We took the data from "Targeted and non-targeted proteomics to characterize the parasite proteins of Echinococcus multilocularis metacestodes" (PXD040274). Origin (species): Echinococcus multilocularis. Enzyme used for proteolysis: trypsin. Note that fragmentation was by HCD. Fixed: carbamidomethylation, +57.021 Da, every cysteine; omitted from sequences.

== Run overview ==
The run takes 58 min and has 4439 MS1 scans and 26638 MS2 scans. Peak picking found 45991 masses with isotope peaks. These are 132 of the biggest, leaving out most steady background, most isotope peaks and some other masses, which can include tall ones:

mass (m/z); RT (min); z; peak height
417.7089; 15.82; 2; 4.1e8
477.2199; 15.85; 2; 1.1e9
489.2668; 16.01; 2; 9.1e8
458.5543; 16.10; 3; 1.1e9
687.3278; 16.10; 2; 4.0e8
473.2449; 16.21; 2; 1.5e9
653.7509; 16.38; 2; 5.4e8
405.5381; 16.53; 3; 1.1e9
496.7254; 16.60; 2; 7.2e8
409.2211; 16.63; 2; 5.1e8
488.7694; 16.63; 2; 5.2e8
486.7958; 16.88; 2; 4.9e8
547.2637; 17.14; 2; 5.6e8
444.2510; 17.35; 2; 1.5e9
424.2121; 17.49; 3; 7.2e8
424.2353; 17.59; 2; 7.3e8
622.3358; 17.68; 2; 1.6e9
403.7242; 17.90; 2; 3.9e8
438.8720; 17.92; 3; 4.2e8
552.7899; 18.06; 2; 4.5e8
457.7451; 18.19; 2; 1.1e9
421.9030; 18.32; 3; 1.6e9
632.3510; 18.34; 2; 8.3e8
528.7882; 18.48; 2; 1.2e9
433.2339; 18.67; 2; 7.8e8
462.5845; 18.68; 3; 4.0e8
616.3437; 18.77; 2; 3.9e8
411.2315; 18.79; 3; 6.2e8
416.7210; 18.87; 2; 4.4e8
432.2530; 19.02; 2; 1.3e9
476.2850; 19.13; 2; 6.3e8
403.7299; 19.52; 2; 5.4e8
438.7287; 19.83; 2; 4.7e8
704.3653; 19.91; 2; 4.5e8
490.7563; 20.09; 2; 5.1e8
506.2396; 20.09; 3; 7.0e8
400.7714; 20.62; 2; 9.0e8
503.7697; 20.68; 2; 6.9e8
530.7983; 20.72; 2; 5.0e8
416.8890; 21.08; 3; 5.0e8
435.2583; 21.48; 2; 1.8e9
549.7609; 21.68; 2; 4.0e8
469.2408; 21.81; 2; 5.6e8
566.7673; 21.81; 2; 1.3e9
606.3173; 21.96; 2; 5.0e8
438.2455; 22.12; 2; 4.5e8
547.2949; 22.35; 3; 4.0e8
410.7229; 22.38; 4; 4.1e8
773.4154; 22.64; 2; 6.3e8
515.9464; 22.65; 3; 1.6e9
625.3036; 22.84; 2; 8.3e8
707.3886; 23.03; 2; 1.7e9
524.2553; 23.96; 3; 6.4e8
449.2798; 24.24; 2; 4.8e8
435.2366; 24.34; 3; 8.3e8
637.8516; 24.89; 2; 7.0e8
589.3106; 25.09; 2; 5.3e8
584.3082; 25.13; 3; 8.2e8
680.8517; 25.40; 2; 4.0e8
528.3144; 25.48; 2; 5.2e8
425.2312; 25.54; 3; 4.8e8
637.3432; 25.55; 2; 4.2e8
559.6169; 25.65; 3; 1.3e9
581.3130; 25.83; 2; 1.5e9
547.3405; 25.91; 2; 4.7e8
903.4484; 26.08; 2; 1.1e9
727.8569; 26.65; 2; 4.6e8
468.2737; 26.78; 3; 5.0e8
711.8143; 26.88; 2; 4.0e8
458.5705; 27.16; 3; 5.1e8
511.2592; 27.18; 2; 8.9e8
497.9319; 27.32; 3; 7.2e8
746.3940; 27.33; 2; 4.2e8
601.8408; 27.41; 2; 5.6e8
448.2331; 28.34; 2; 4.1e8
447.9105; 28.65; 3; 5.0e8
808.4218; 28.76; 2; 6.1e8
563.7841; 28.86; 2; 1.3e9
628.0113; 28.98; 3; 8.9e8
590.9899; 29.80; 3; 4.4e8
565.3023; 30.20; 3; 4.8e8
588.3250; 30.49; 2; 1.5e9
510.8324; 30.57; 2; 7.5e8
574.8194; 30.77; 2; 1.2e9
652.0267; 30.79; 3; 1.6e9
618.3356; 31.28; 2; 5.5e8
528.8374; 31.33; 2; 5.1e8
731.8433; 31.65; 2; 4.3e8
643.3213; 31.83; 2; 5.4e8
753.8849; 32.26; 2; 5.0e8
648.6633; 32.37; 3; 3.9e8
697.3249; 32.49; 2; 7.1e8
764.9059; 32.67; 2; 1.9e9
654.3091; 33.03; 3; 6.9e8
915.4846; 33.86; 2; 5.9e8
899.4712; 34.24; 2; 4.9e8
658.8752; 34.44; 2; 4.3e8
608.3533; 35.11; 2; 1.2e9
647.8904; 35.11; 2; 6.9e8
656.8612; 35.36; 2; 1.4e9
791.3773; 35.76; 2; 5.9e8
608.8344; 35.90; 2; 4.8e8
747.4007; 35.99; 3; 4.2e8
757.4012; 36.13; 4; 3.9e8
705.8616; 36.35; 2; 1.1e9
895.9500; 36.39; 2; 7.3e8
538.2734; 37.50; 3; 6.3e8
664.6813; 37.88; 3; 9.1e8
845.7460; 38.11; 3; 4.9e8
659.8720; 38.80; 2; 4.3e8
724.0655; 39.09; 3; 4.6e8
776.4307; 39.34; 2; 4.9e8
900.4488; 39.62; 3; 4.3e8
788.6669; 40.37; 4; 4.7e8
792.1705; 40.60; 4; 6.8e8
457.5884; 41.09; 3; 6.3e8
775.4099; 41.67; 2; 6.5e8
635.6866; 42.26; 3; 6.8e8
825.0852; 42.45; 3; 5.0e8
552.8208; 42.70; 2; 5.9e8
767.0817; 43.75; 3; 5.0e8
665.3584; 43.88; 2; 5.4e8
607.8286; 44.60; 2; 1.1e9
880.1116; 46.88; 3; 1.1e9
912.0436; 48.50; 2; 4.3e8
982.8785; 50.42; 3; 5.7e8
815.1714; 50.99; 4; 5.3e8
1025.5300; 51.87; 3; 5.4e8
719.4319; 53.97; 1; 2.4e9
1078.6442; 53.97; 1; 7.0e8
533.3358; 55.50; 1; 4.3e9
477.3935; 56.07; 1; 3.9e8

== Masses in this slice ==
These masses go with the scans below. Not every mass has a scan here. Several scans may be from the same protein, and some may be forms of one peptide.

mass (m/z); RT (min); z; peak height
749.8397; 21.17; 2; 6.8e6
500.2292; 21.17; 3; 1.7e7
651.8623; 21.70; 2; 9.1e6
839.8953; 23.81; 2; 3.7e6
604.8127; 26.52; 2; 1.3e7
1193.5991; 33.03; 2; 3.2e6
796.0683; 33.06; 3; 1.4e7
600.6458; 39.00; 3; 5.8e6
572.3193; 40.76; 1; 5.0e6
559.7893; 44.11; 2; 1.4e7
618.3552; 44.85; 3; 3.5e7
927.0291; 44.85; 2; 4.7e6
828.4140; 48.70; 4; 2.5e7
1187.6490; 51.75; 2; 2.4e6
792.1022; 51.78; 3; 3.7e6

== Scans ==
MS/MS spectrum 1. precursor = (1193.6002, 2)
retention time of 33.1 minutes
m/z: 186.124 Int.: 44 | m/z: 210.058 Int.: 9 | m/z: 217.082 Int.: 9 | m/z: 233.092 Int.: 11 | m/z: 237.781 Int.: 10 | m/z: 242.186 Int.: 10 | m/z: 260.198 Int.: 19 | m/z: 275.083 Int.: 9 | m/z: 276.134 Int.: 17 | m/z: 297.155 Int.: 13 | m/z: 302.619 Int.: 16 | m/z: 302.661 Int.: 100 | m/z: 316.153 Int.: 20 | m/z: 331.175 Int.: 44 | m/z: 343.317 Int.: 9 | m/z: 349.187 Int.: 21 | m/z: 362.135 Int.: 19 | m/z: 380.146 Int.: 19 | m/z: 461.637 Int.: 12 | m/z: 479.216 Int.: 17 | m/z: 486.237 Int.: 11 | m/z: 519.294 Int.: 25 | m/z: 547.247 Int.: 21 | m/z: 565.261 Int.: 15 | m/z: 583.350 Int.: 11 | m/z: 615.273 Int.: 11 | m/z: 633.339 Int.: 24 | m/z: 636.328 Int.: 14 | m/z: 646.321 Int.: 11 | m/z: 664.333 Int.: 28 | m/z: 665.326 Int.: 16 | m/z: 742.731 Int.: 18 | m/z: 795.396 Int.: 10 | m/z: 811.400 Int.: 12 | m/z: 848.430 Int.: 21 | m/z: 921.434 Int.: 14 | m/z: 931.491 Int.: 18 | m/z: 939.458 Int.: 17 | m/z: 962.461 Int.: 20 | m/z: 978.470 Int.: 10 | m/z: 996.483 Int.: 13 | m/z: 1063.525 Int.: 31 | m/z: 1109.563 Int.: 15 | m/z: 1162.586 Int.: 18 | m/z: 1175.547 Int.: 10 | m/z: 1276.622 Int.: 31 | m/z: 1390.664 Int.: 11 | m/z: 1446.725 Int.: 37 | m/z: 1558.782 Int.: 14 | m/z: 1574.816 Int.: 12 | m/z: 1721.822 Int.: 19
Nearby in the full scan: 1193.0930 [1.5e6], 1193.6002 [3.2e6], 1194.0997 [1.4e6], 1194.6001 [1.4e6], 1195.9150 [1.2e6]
Assignments: 260.198 y2 | 519.294 y4 | 633.339 y5 | 848.430 y7 | 962.461 y8 | 1063.525 y9 | 1162.586 y10 | 1276.622 y11 | 1446.725 y13 | 1574.816 y14 | 186.124 b2 | 349.187 b3 | 565.261 b5 | 664.333 b6 | 811.400 b7 | 939.458 b8 | 996.483 b9 | 1109.563 b10 | 242.186 y2-18 | 331.175 b3-18 | 547.247 b5-18 | 646.321 b6-18 | 921.434 b8-18 | 978.470 b9-18 | 217.082 internal SE | 275.083 internal NC | 276.134 internal FQ | 316.153 internal SEV | 362.135 internal YSE-18 | 380.146 internal YSE | 479.216 internal YSEV
Peptide: GKYSEVFQGINVTNNTNCVIK picked at isotope +1 - 99%
From: non-specific serine/threonine protein kinase (EmuJ_000457900, A0A068XY46)

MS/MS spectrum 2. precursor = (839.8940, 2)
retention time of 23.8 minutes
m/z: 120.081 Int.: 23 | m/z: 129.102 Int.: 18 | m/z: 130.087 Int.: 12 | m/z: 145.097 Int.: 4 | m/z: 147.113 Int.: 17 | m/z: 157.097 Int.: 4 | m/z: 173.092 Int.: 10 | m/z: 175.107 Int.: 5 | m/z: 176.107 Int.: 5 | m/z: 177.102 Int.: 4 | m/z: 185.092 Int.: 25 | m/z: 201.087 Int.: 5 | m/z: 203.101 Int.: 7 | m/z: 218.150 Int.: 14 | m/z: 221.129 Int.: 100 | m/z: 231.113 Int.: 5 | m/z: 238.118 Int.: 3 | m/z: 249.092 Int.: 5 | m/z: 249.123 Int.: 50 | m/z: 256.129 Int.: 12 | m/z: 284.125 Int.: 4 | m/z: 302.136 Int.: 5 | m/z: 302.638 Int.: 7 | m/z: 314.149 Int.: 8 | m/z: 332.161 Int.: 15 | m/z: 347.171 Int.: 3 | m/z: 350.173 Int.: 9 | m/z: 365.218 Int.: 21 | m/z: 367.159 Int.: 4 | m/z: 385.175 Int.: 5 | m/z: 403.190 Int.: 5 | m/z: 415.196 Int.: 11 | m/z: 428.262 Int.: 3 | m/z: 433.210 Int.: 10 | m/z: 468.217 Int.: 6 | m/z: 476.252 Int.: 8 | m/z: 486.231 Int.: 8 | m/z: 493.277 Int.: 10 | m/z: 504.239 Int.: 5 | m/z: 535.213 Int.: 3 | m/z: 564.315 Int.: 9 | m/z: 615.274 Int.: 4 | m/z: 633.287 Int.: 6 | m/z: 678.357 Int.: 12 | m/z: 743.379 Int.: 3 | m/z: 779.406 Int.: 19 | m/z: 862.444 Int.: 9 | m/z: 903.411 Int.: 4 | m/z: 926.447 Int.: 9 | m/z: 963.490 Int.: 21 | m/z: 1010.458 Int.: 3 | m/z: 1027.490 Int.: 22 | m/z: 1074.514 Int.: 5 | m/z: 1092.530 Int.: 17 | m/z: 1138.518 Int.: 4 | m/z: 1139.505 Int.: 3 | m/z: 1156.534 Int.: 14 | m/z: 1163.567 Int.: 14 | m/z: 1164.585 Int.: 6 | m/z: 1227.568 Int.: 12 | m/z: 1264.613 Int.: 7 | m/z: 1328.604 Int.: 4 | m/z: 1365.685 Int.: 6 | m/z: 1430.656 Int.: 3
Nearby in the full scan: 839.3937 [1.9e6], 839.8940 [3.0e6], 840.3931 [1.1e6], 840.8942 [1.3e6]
Assignments: none
Peptide: unidentified

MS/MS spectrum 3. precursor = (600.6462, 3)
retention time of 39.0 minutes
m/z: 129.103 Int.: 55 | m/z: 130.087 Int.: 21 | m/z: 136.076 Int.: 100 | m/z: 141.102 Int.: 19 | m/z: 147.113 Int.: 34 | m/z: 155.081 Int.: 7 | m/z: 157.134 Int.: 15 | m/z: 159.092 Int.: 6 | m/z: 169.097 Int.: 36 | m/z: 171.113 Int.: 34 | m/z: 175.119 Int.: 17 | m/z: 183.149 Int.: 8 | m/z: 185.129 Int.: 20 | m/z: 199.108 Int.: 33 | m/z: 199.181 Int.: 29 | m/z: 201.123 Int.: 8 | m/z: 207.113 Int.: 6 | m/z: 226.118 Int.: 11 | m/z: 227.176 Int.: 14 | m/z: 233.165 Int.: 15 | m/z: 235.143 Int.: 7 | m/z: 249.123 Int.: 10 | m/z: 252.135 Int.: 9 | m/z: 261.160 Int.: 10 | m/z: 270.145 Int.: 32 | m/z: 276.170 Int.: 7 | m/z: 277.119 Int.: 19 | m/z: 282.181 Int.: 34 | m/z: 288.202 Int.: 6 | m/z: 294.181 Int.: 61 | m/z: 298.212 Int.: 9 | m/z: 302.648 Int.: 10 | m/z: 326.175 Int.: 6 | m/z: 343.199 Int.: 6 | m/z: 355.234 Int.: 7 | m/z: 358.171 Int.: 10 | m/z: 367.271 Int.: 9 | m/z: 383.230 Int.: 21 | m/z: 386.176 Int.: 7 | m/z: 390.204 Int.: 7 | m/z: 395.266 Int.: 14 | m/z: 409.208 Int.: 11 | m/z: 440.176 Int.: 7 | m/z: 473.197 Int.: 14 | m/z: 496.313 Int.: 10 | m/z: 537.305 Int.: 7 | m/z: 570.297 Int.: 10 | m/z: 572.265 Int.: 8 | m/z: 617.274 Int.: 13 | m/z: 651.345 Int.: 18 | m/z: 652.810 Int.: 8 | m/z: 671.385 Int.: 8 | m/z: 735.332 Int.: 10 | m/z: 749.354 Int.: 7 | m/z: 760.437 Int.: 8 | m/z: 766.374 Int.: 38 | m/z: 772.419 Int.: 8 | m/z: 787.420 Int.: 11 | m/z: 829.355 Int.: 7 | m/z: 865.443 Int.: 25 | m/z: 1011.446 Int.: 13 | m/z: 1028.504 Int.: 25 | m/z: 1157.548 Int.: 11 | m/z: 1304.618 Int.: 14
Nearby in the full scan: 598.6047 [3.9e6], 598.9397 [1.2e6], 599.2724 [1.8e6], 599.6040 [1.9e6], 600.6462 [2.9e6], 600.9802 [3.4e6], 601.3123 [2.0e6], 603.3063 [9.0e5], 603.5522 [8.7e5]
Assignments: 147.113 y1 | 294.181 y2 | 409.208 y3 | 537.305 y4 | 651.345 y5 | 326.175 y5^2 | 766.374 y6 | 865.443 y7 | 1028.504 y8 | 1157.548 y9 | 1304.618 y10 | 652.810 y10^2 | 199.108 b2 | 270.145 b3 | 383.230 b4 | 496.313 b5 | 772.419 b7 | 129.103 y1-18 | 130.087 y1-17 | 276.170 y2-18 | 749.354 y6-17 | 252.135 b3-18 | 171.113 a2 | 355.234 a4 | 141.102 internal PA-28 | 157.134 internal AL-28 | 169.097 internal PA | 185.129 internal AL | 199.181 internal LI-28 | 227.176 internal LI | 233.165 internal IF-28 | 249.123 internal FE-28 | 261.160 internal IF | 277.119 internal FE | 282.181 internal PAL | 298.212 internal ALI | 358.171 internal DNK | 390.204 internal IFE | 395.266 internal PALI | 473.197 internal DNKD | 136.076 Y immonium
Peptide: TPALIFEYVDNKDFK - 99%
From: non-specific serine/threonine protein kinase (EmuJ_000457900, A0A068XY46)

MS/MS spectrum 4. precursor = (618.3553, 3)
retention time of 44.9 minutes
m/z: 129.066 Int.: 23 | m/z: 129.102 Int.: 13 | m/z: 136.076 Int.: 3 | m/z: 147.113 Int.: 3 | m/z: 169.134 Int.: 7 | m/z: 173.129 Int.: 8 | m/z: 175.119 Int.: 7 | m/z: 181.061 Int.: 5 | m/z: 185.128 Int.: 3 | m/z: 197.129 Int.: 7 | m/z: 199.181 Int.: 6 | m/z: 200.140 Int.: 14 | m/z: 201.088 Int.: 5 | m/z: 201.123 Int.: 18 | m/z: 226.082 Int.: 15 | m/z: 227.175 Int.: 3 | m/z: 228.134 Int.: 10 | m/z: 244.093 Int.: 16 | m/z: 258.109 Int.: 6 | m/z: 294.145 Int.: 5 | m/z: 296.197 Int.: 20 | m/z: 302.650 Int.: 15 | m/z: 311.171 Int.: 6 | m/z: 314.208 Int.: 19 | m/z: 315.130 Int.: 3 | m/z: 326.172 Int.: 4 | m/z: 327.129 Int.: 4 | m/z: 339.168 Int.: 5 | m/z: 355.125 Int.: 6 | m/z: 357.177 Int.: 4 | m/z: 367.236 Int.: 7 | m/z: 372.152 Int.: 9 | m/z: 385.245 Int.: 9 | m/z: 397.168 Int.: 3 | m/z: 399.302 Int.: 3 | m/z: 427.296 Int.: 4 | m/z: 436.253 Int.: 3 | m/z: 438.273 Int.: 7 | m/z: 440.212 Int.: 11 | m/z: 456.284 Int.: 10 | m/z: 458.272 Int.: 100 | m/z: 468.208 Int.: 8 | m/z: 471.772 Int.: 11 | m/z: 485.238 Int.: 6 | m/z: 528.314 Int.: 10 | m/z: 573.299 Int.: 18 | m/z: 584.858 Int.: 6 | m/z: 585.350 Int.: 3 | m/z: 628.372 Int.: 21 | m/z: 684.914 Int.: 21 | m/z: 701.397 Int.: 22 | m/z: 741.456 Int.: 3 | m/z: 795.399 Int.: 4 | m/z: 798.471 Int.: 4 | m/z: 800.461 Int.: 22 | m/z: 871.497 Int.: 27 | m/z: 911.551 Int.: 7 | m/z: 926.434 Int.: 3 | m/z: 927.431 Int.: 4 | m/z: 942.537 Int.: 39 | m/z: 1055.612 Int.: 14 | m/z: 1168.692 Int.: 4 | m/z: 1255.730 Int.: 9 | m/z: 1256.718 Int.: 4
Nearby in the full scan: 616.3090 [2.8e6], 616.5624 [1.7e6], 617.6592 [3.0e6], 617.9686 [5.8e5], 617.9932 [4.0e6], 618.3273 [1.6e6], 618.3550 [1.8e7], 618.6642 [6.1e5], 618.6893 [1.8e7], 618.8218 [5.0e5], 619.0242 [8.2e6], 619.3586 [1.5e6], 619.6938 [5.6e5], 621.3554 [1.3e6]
Assignments: 175.119 y1 | 458.272 y4 | 573.299 y5 | 701.397 y6 | 800.461 y7 | 871.497 y8 | 436.253 y8^2 | 942.537 y9 | 471.772 y9^2 | 1055.612 y10 | 528.314 y10^2 | 584.858 y11^2 | 1255.730 y12 | 628.372 y12^2 | 684.914 y13^2 | 741.456 y14^2 | 798.471 y15^2 | 129.066 b2 | 258.109 b3 | 372.152 b4 | 485.238 b5 | 355.125 b4-17 | 468.208 b5-17 | 169.134 internal PV-28 | 173.129 internal IS-28 | 185.128 internal LA | 197.129 internal PV | 199.181 internal II-28 | 200.140 internal NI-28 | 201.088 internal AE | 201.123 internal IS | 226.082 internal EN-18 | 227.175 internal II | 228.134 internal NI | 244.093 internal EN | 296.197 internal IIS-18 | 314.208 internal IIS | 315.130 internal AEN | 339.168 internal ENI-18 | 357.177 internal ENI | 385.245 internal SLLA
Peptide: GAENIISLLAAVKDPVSR - 99%
From: non-specific serine/threonine protein kinase (EmuJ_000457900, A0A068XY46)

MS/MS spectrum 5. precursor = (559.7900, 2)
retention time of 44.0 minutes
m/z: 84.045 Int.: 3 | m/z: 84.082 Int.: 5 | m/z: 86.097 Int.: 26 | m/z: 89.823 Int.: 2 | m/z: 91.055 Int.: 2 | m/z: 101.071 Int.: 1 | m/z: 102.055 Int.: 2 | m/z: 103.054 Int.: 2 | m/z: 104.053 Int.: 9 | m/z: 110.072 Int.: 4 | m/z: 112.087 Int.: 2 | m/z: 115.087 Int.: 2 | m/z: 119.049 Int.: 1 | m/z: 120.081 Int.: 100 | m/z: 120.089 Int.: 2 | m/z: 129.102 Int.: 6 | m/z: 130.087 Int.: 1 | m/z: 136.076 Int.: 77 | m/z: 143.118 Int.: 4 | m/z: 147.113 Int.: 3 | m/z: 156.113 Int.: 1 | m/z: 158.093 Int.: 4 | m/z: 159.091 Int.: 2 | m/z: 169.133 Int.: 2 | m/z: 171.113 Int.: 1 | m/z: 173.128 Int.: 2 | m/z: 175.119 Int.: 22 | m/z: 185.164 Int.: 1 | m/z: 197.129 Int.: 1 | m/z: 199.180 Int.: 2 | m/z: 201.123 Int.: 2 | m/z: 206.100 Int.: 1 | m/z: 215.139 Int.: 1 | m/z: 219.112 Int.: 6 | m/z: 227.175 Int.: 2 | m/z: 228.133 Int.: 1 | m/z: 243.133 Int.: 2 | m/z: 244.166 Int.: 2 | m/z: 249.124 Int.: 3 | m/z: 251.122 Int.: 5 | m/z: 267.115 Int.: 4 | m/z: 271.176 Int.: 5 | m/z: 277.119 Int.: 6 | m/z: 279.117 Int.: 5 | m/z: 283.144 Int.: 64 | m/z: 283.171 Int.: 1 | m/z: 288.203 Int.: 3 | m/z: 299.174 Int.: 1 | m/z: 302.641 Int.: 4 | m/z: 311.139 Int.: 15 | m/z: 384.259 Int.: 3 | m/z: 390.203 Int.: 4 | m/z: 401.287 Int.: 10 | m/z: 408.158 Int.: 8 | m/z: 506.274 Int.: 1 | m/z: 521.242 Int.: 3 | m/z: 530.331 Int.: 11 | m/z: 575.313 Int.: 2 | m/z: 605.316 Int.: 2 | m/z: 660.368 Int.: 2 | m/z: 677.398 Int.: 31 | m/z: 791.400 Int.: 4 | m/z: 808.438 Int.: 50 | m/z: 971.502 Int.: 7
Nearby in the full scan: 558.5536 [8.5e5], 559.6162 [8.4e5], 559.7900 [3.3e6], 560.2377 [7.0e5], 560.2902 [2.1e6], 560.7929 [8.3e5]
Assignments: 175.119 y1 | 288.203 y2 | 401.287 y3 | 530.331 y4 | 677.398 y5 | 808.438 y6 | 971.502 y7 | 311.139 b2 | 158.093 y1-17 | 271.176 y2-17 | 384.259 y3-17 | 660.368 y5-17 | 283.144 a2 | 199.180 internal LL-28 | 215.139 internal EL-28 | 227.175 internal LL | 243.133 internal EL | 249.124 internal FE-28 | 251.122 internal MF-28 | 277.119 internal FE | 279.117 internal MF | 390.203 internal FEL | 408.158 internal MFE | 521.242 internal MFEL | 84.045 E-18 immonium | 86.097 L/I immonium | 102.055 E immonium | 104.053 M immonium | 112.087 R-17 immonium | 120.081 F immonium | 136.076 Y immonium
Peptide: FYMFELLR - 99%
From: non-specific serine/threonine protein kinase (EmuJ_000457900, A0A068XY46)

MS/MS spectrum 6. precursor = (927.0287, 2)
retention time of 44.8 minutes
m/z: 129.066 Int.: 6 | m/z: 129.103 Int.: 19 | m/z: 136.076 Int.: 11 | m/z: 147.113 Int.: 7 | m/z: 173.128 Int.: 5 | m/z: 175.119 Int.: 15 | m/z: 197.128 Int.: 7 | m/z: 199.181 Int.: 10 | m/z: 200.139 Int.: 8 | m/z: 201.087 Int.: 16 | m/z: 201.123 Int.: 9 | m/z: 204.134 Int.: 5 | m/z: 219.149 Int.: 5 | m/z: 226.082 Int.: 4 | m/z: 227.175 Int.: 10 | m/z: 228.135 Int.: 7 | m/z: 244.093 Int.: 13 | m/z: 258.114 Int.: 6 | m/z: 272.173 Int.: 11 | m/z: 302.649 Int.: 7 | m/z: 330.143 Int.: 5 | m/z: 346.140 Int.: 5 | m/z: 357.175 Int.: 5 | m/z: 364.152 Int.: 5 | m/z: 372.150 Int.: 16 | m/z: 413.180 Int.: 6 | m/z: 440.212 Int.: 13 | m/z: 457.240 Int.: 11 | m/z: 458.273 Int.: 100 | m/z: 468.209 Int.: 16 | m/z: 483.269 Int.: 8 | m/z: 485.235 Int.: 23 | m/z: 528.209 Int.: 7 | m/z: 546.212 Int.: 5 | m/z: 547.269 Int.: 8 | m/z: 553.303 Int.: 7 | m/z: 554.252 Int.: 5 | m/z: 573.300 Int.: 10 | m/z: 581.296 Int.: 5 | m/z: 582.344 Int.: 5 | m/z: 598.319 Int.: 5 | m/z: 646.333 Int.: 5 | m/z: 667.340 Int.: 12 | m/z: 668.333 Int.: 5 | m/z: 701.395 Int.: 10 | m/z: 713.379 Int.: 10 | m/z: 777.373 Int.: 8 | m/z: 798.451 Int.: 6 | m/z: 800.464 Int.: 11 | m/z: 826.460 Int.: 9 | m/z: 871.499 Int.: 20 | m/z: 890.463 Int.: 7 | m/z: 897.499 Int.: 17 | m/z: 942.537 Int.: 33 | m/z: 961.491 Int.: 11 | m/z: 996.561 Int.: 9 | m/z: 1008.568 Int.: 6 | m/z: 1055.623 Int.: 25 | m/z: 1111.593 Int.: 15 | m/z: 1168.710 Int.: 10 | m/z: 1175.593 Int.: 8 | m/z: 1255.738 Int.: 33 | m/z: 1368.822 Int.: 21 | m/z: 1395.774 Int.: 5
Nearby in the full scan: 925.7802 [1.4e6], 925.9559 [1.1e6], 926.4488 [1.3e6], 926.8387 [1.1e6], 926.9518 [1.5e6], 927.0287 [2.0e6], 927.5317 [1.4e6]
The same neutral mass as scan 4, at another charge and at about the same time. The peaks in common include that scan's y4, y5, y6, y7, y8, y9, y10 and y12.
Assignments: 175.119 y1 | 458.273 y4 | 573.300 y5 | 701.395 y6 | 800.464 y7 | 871.499 y8 | 942.537 y9 | 1055.623 y10 | 1168.710 y11 | 1255.738 y12 | 1368.822 y13 | 129.066 b2 | 372.150 b4 | 485.235 b5 | 598.319 b6 | 1395.774 b14 | 468.209 b5-17 | 581.296 b6-17 | 667.340 b7-18 | 457.240 a5 | 173.128 internal IS-28 | 197.128 internal PV | 199.181 internal II-28 | 200.139 internal NI-28 | 201.123 internal IS | 226.082 internal EN-18 | 227.175 internal II | 228.135 internal NI | 244.093 internal EN | 357.175 internal ENI
Peptide: GAENIISLLAAVKDPVSR - 99%
From: non-specific serine/threonine protein kinase (EmuJ_000457900, A0A068XY46)
Probably co-isolated: EAFTDIDVALMVGAM[Oxidation]PR [z=2] - 201.087 b2 | 272.173 y2 | 547.269 y5 | 646.333 y6 | 777.373 y7 | 890.463 y8 | 961.491 y9 | 1175.593 y11

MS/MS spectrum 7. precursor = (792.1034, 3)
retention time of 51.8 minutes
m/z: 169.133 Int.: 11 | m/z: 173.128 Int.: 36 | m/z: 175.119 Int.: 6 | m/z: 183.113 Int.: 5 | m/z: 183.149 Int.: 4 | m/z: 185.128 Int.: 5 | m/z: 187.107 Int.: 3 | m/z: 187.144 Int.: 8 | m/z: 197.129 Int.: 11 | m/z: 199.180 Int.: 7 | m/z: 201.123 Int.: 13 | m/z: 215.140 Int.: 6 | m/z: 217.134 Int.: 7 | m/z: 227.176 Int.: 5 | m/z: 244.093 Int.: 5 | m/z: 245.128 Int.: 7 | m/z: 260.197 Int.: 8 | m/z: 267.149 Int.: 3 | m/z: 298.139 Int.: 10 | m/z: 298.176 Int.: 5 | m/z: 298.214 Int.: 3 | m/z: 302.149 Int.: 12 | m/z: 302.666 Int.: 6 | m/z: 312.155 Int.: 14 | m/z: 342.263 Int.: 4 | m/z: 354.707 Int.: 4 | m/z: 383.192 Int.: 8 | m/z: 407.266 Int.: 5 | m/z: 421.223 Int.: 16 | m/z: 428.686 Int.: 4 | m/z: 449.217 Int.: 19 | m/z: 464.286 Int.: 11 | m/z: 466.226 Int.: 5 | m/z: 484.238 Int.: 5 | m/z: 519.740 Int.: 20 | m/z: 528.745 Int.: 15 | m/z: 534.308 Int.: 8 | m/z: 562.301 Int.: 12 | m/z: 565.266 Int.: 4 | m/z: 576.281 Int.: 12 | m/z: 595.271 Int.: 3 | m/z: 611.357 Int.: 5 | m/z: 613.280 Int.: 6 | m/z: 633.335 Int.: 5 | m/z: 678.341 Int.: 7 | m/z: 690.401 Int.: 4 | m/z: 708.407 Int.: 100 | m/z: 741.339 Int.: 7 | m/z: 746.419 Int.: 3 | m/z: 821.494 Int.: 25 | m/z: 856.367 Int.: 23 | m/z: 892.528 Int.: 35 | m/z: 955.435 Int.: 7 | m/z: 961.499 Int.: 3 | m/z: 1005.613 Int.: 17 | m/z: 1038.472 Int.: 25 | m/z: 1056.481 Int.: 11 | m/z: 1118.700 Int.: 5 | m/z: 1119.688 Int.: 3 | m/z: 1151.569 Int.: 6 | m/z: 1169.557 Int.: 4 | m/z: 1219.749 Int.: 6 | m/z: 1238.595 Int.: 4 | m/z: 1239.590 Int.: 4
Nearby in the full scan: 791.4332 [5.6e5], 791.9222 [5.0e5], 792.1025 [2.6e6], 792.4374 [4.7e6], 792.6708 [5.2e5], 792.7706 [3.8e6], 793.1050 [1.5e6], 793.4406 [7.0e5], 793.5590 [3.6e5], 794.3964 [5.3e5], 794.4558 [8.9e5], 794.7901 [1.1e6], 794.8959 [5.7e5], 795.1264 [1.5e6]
Assignments: 260.197 y2 | 407.266 y3 | 464.286 y4 | 611.357 y5 | 708.407 y6 | 354.707 y6^2 | 821.494 y7 | 892.528 y8 | 1005.613 y9 | 1118.700 y10 | 1219.749 y11 | 201.123 b2 | 298.176 b3 | 1056.481 b10 | 183.113 b2-18 | 1038.472 b10-18 | 1238.595 b12-18 | 173.128 a2 | 169.133 internal PV-28 | 185.128 internal LA | 187.144 internal TL-28 | 197.129 internal PV | 199.180 internal LL-28 | 215.140 internal TL | 217.134 internal PF-28 | 227.176 internal LL | 244.093 internal QD | 245.128 internal PF | 298.214 internal LLA | 302.149 internal PFG | 312.155 internal PVD | 383.192 internal PVDA | 449.217 internal PFGF | 484.238 internal PVDAT | 562.301 internal PFGFL | 613.280 internal PVDATE | 1239.590 b12-18+i
Peptide: SLPVDATEQDVTLLAIPFGFLK - 99%
From: Regulator of differentiation 1 (A0A068Y927)

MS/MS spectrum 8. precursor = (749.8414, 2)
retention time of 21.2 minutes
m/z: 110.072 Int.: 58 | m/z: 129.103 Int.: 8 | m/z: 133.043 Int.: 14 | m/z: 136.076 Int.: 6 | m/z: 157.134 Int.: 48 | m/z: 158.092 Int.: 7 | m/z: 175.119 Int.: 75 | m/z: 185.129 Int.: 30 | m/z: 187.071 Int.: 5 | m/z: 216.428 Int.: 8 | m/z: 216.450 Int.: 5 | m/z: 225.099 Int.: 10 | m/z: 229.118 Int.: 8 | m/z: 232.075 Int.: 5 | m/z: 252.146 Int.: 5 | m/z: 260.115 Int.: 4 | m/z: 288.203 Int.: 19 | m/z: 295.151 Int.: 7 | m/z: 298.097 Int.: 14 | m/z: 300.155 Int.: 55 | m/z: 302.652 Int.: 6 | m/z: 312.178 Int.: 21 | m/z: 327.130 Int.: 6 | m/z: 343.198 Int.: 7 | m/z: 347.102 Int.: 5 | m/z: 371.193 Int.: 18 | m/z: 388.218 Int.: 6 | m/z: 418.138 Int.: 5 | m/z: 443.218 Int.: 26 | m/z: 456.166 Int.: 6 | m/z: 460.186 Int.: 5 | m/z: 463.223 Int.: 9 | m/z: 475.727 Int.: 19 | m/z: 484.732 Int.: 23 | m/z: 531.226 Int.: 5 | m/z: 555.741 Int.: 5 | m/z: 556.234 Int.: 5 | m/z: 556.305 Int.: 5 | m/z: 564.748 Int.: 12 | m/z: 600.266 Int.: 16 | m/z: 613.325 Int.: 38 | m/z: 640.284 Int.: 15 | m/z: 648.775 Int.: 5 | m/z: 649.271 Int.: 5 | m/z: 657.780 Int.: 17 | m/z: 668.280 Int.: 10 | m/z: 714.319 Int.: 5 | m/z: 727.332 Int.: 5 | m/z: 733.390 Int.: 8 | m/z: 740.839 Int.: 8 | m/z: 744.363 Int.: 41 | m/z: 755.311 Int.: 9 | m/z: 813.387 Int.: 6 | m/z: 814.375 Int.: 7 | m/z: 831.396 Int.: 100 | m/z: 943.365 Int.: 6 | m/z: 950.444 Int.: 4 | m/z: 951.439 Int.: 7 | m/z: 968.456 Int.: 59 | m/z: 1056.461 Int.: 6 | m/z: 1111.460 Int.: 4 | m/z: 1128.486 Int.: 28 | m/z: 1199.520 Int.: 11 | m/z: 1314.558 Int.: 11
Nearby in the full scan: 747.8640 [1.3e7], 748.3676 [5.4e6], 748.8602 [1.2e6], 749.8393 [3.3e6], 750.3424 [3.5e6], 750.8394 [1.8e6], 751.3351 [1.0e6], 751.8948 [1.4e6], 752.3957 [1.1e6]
Assignments: 175.119 y1 | 312.178 y2 | 443.218 y3 | 556.305 y4 | 613.325 y5 | 744.363 y6 | 831.396 y7 | 968.456 y8 | 484.732 y8^2 | 1128.486 y9 | 564.748 y9^2 | 1199.520 y10 | 600.266 y10^2 | 1314.558 y11 | 657.780 y11^2 | 714.319 y12^2 | 185.129 b2 | 300.155 b3 | 371.193 b4 | 531.226 b5 | 668.280 b6 | 755.311 b7 | 1056.461 b10 | 158.092 y1-17 | 295.151 y2-17 | 727.332 y6-17 | 813.387 y7-18 | 814.375 y7-17 | 950.444 y8-18 | 951.439 y8-17 | 475.727 y8-18^2 | 1111.460 y9-17 | 555.741 y9-18^2 | 556.234 y9-17^2 | 648.775 y11-18^2 | 649.271 y11-17^2 | 157.134 a2 | 343.198 a4 | 640.284 a6 | 740.839 prec-18^2 | 187.071 internal DA | 225.099 internal HS | 229.118 internal LD | 232.075 internal AC | 298.097 internal CH | 347.102 internal DAC | 456.166 internal ACHS | 460.186 internal LDAC | 110.072 H immonium | 133.043 C(cam) immonium
Peptide: ALDACHSMGIMHR - 99%
From: non-specific serine/threonine protein kinase (EmuJ_000457900, A0A068XY46)

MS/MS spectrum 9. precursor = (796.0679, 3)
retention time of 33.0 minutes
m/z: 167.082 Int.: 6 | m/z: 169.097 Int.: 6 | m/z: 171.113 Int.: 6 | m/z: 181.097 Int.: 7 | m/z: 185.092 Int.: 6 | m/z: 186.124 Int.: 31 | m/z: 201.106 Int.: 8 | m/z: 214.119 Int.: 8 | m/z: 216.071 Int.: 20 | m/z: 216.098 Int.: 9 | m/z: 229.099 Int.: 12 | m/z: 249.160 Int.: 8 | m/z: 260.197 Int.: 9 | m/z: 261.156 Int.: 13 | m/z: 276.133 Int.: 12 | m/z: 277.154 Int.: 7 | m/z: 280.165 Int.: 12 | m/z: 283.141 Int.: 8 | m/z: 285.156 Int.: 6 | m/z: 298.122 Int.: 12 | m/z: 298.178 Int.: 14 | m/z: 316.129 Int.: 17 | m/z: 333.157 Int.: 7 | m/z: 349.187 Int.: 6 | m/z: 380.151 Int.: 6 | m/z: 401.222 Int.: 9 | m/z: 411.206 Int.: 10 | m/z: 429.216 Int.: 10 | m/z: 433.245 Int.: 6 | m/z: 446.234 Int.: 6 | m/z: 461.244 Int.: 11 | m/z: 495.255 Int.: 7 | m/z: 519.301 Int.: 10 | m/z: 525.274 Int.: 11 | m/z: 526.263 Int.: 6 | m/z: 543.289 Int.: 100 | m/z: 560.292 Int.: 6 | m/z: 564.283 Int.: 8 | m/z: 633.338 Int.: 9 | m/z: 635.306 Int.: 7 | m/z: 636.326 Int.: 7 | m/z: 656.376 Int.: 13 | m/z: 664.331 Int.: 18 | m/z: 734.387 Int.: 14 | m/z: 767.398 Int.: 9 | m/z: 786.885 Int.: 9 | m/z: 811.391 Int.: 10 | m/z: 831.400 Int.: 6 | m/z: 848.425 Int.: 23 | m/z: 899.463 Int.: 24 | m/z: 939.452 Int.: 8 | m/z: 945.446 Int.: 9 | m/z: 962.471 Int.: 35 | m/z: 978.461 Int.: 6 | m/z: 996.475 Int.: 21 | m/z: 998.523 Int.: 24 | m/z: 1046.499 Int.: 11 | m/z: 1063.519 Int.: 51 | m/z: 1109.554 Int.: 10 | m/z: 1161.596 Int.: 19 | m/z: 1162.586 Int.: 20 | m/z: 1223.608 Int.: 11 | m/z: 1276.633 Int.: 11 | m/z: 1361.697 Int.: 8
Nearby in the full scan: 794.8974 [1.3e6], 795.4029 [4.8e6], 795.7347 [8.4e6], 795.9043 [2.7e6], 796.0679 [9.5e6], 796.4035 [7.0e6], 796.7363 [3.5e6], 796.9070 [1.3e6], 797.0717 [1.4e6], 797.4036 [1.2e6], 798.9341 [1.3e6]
Assignments: 260.197 y2 | 519.301 y4 | 633.338 y5 | 734.387 y6 | 848.425 y7 | 962.471 y8 | 1063.519 y9 | 1162.586 y10 | 1276.633 y11 | 186.124 b2 | 349.187 b3 | 664.331 b6 | 811.391 b7 | 939.452 b8 | 996.475 b9 | 1109.554 b10 | 1223.608 b11 | 831.400 y7-17 | 945.446 y8-17 | 1046.499 y9-17 | 169.097 b2-17 | 978.461 b9-18 | 285.156 internal GIN | 333.157 internal FQG
Peptide: GKYSEVFQGINVTNNTNCVIK picked at isotope +1 - 99%
From: non-specific serine/threonine protein kinase (EmuJ_000457900, A0A068XY46)

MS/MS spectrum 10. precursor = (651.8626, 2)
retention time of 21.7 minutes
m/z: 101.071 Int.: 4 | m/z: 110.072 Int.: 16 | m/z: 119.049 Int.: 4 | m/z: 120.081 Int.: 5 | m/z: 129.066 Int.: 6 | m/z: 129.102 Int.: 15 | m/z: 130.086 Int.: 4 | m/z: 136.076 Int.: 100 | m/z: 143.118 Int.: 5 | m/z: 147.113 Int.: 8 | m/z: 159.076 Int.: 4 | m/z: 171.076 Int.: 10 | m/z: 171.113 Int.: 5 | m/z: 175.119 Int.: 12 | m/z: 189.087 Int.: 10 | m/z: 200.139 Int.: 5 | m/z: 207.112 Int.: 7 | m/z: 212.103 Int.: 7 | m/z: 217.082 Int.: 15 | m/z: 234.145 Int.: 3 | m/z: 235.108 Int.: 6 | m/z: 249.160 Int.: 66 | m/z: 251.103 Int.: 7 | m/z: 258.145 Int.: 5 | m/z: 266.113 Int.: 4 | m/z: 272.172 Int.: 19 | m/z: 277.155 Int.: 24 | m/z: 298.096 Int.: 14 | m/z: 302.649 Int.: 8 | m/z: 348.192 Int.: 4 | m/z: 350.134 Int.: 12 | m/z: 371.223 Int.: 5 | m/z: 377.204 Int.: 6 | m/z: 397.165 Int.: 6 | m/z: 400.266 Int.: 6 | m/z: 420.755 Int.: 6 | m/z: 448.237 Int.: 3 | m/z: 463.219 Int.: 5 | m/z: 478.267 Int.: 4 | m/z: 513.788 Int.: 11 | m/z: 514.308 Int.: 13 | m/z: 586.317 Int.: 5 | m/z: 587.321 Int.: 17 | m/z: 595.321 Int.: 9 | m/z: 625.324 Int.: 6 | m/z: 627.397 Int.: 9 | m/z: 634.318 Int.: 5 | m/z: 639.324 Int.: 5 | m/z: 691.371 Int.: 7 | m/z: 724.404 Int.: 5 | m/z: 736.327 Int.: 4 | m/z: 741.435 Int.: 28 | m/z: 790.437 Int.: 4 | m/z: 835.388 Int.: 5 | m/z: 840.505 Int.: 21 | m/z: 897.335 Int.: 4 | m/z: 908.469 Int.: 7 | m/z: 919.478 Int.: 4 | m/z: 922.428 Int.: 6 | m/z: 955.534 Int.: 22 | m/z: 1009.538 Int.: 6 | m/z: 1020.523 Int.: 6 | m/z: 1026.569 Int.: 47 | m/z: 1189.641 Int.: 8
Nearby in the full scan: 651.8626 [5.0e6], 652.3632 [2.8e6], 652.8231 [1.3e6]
Assignments: 175.119 y1 | 272.172 y2 | 400.266 y3 | 514.308 y4 | 627.397 y5 | 741.435 y6 | 371.223 y6^2 | 840.505 y7 | 420.755 y7^2 | 955.534 y8 | 478.267 y8^2 | 1026.569 y9 | 513.788 y9^2 | 1189.641 y10 | 595.321 y10^2 | 277.155 b2 | 348.192 b3 | 463.219 b4 | 724.404 y6-17 | 1009.538 y9-17 | 586.317 y10-18^2 | 249.160 a2 | 207.112 internal YA-28 | 235.108 internal YA | 350.134 internal YAD | 136.076 Y immonium
Peptide: IYADVNLNKPR - 99%
From: non-specific serine/threonine protein kinase (EmuJ_000457900, A0A068XY46)
Probably co-isolated: TDYSSNWATEK [z=2] - 147.113 y1 | 217.082 b2 | 377.204 y3 | 448.237 y4 | 634.318 y5 | 922.428 y8

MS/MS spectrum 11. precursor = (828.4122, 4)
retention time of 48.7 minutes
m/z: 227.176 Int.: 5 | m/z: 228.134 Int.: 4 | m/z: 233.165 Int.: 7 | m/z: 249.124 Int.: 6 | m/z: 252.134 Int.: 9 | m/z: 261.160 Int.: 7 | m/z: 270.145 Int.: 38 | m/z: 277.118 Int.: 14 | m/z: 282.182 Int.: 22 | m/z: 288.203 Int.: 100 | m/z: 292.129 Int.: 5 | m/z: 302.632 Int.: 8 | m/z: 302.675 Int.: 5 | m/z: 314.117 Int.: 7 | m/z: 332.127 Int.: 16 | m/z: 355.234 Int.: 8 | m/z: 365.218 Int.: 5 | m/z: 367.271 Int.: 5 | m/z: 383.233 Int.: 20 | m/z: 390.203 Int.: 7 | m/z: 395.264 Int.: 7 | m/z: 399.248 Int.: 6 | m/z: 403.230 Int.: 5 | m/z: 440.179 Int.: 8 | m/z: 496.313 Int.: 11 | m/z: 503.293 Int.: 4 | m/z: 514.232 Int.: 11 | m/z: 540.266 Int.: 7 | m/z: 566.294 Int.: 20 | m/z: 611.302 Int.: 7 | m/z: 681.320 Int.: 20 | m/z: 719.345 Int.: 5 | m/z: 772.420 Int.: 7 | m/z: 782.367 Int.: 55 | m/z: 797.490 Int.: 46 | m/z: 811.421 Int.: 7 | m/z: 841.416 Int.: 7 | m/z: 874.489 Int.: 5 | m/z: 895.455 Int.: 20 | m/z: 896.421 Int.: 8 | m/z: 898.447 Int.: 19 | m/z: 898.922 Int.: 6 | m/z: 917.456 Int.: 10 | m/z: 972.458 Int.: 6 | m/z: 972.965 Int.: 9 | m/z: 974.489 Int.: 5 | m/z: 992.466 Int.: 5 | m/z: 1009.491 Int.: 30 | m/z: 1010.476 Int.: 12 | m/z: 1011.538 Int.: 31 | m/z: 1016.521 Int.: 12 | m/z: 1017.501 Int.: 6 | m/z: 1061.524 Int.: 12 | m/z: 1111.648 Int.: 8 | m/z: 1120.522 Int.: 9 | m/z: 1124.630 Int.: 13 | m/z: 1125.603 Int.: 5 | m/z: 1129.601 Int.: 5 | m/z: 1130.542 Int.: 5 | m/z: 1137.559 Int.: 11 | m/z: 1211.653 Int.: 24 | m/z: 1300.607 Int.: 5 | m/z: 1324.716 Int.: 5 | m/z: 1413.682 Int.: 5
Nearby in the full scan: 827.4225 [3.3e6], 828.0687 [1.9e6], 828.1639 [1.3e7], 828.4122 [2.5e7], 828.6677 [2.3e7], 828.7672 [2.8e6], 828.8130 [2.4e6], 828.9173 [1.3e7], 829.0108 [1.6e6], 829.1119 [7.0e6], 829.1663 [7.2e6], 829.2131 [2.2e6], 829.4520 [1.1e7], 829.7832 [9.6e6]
Assignments: 288.203 y2 | 403.230 y3 | 566.294 y4 | 681.320 y5 | 782.367 y6 | 895.455 y7 | 1009.491 y8 | 1137.559 y9 | 1300.607 y10 | 1413.682 y11 | 270.145 b3 | 383.233 b4 | 496.313 b5 | 772.420 b7 | 992.466 y8-17 | 1120.522 y9-17 | 252.134 b3-18 | 365.218 b4-18 | 355.234 a4 | 227.176 internal LI | 228.134 internal NL | 233.165 internal IF-28 | 249.124 internal FE-28 | 261.160 internal IF | 277.118 internal FE | 282.182 internal PAL | 292.129 internal YQ | 390.203 internal IFE | 395.264 internal PALI | 440.179 internal FEY
Peptide: TPALIFEYVDNKDFKDLYQNLTDYDIR picked at isotope +1 - 75%; alternatively TPALIFEYVDN[Deamidated]KDFKDLYQNLTDYDIR - 20%
From: non-specific serine/threonine protein kinase (EmuJ_000457900, A0A068XY46)

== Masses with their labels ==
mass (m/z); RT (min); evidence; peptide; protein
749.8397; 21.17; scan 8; ALDACHSMGIMHR; non-specific serine/threonine protein kinase (A0A068XY46)
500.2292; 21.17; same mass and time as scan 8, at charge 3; ALDACHSMGIMHR; non-specific serine/threonine protein kinase (A0A068XY46)
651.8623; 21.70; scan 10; IYADVNLNKPR; non-specific serine/threonine protein kinase (A0A068XY46)
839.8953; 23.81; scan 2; unknown; -
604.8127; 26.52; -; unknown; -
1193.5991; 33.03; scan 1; GKYSEVFQGINVTNNTNCVIK picked at isotope +1; non-specific serine/threonine protein kinase (A0A068XY46)
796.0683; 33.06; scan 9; GKYSEVFQGINVTNNTNCVIK picked at isotope +1; non-specific serine/threonine protein kinase (A0A068XY46)
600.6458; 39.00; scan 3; TPALIFEYVDNKDFK; non-specific serine/threonine protein kinase (A0A068XY46)
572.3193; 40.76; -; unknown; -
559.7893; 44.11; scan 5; FYMFELLR; non-specific serine/threonine protein kinase (A0A068XY46)
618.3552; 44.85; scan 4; GAENIISLLAAVKDPVSR; non-specific serine/threonine protein kinase (A0A068XY46)
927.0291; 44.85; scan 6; GAENIISLLAAVKDPVSR; non-specific serine/threonine protein kinase (A0A068XY46)
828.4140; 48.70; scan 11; TPALIFEYVDNKDFKDLYQNLTDYDIR picked at isotope +1 (uncertain); non-specific serine/threonine protein kinase (A0A068XY46)
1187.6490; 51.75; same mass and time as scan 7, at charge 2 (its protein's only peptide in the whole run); SLPVDATEQDVTLLAIPFGFLK; Regulator of differentiation 1 (A0A068Y927) (rests on one peptide)
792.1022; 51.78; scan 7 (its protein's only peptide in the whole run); SLPVDATEQDVTLLAIPFGFLK; Regulator of differentiation 1 (A0A068Y927) (rests on one peptide)

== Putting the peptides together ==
- Scans 1, 3, 4, 5, 6, 8, 9, 10 and 11: 7 peptides of non-specific serine/threonine protein kinase (EmuJ_000457900, A0A068XY46). These scans cover residues 9-19, 46-66 and 88-153 of its 440 residues.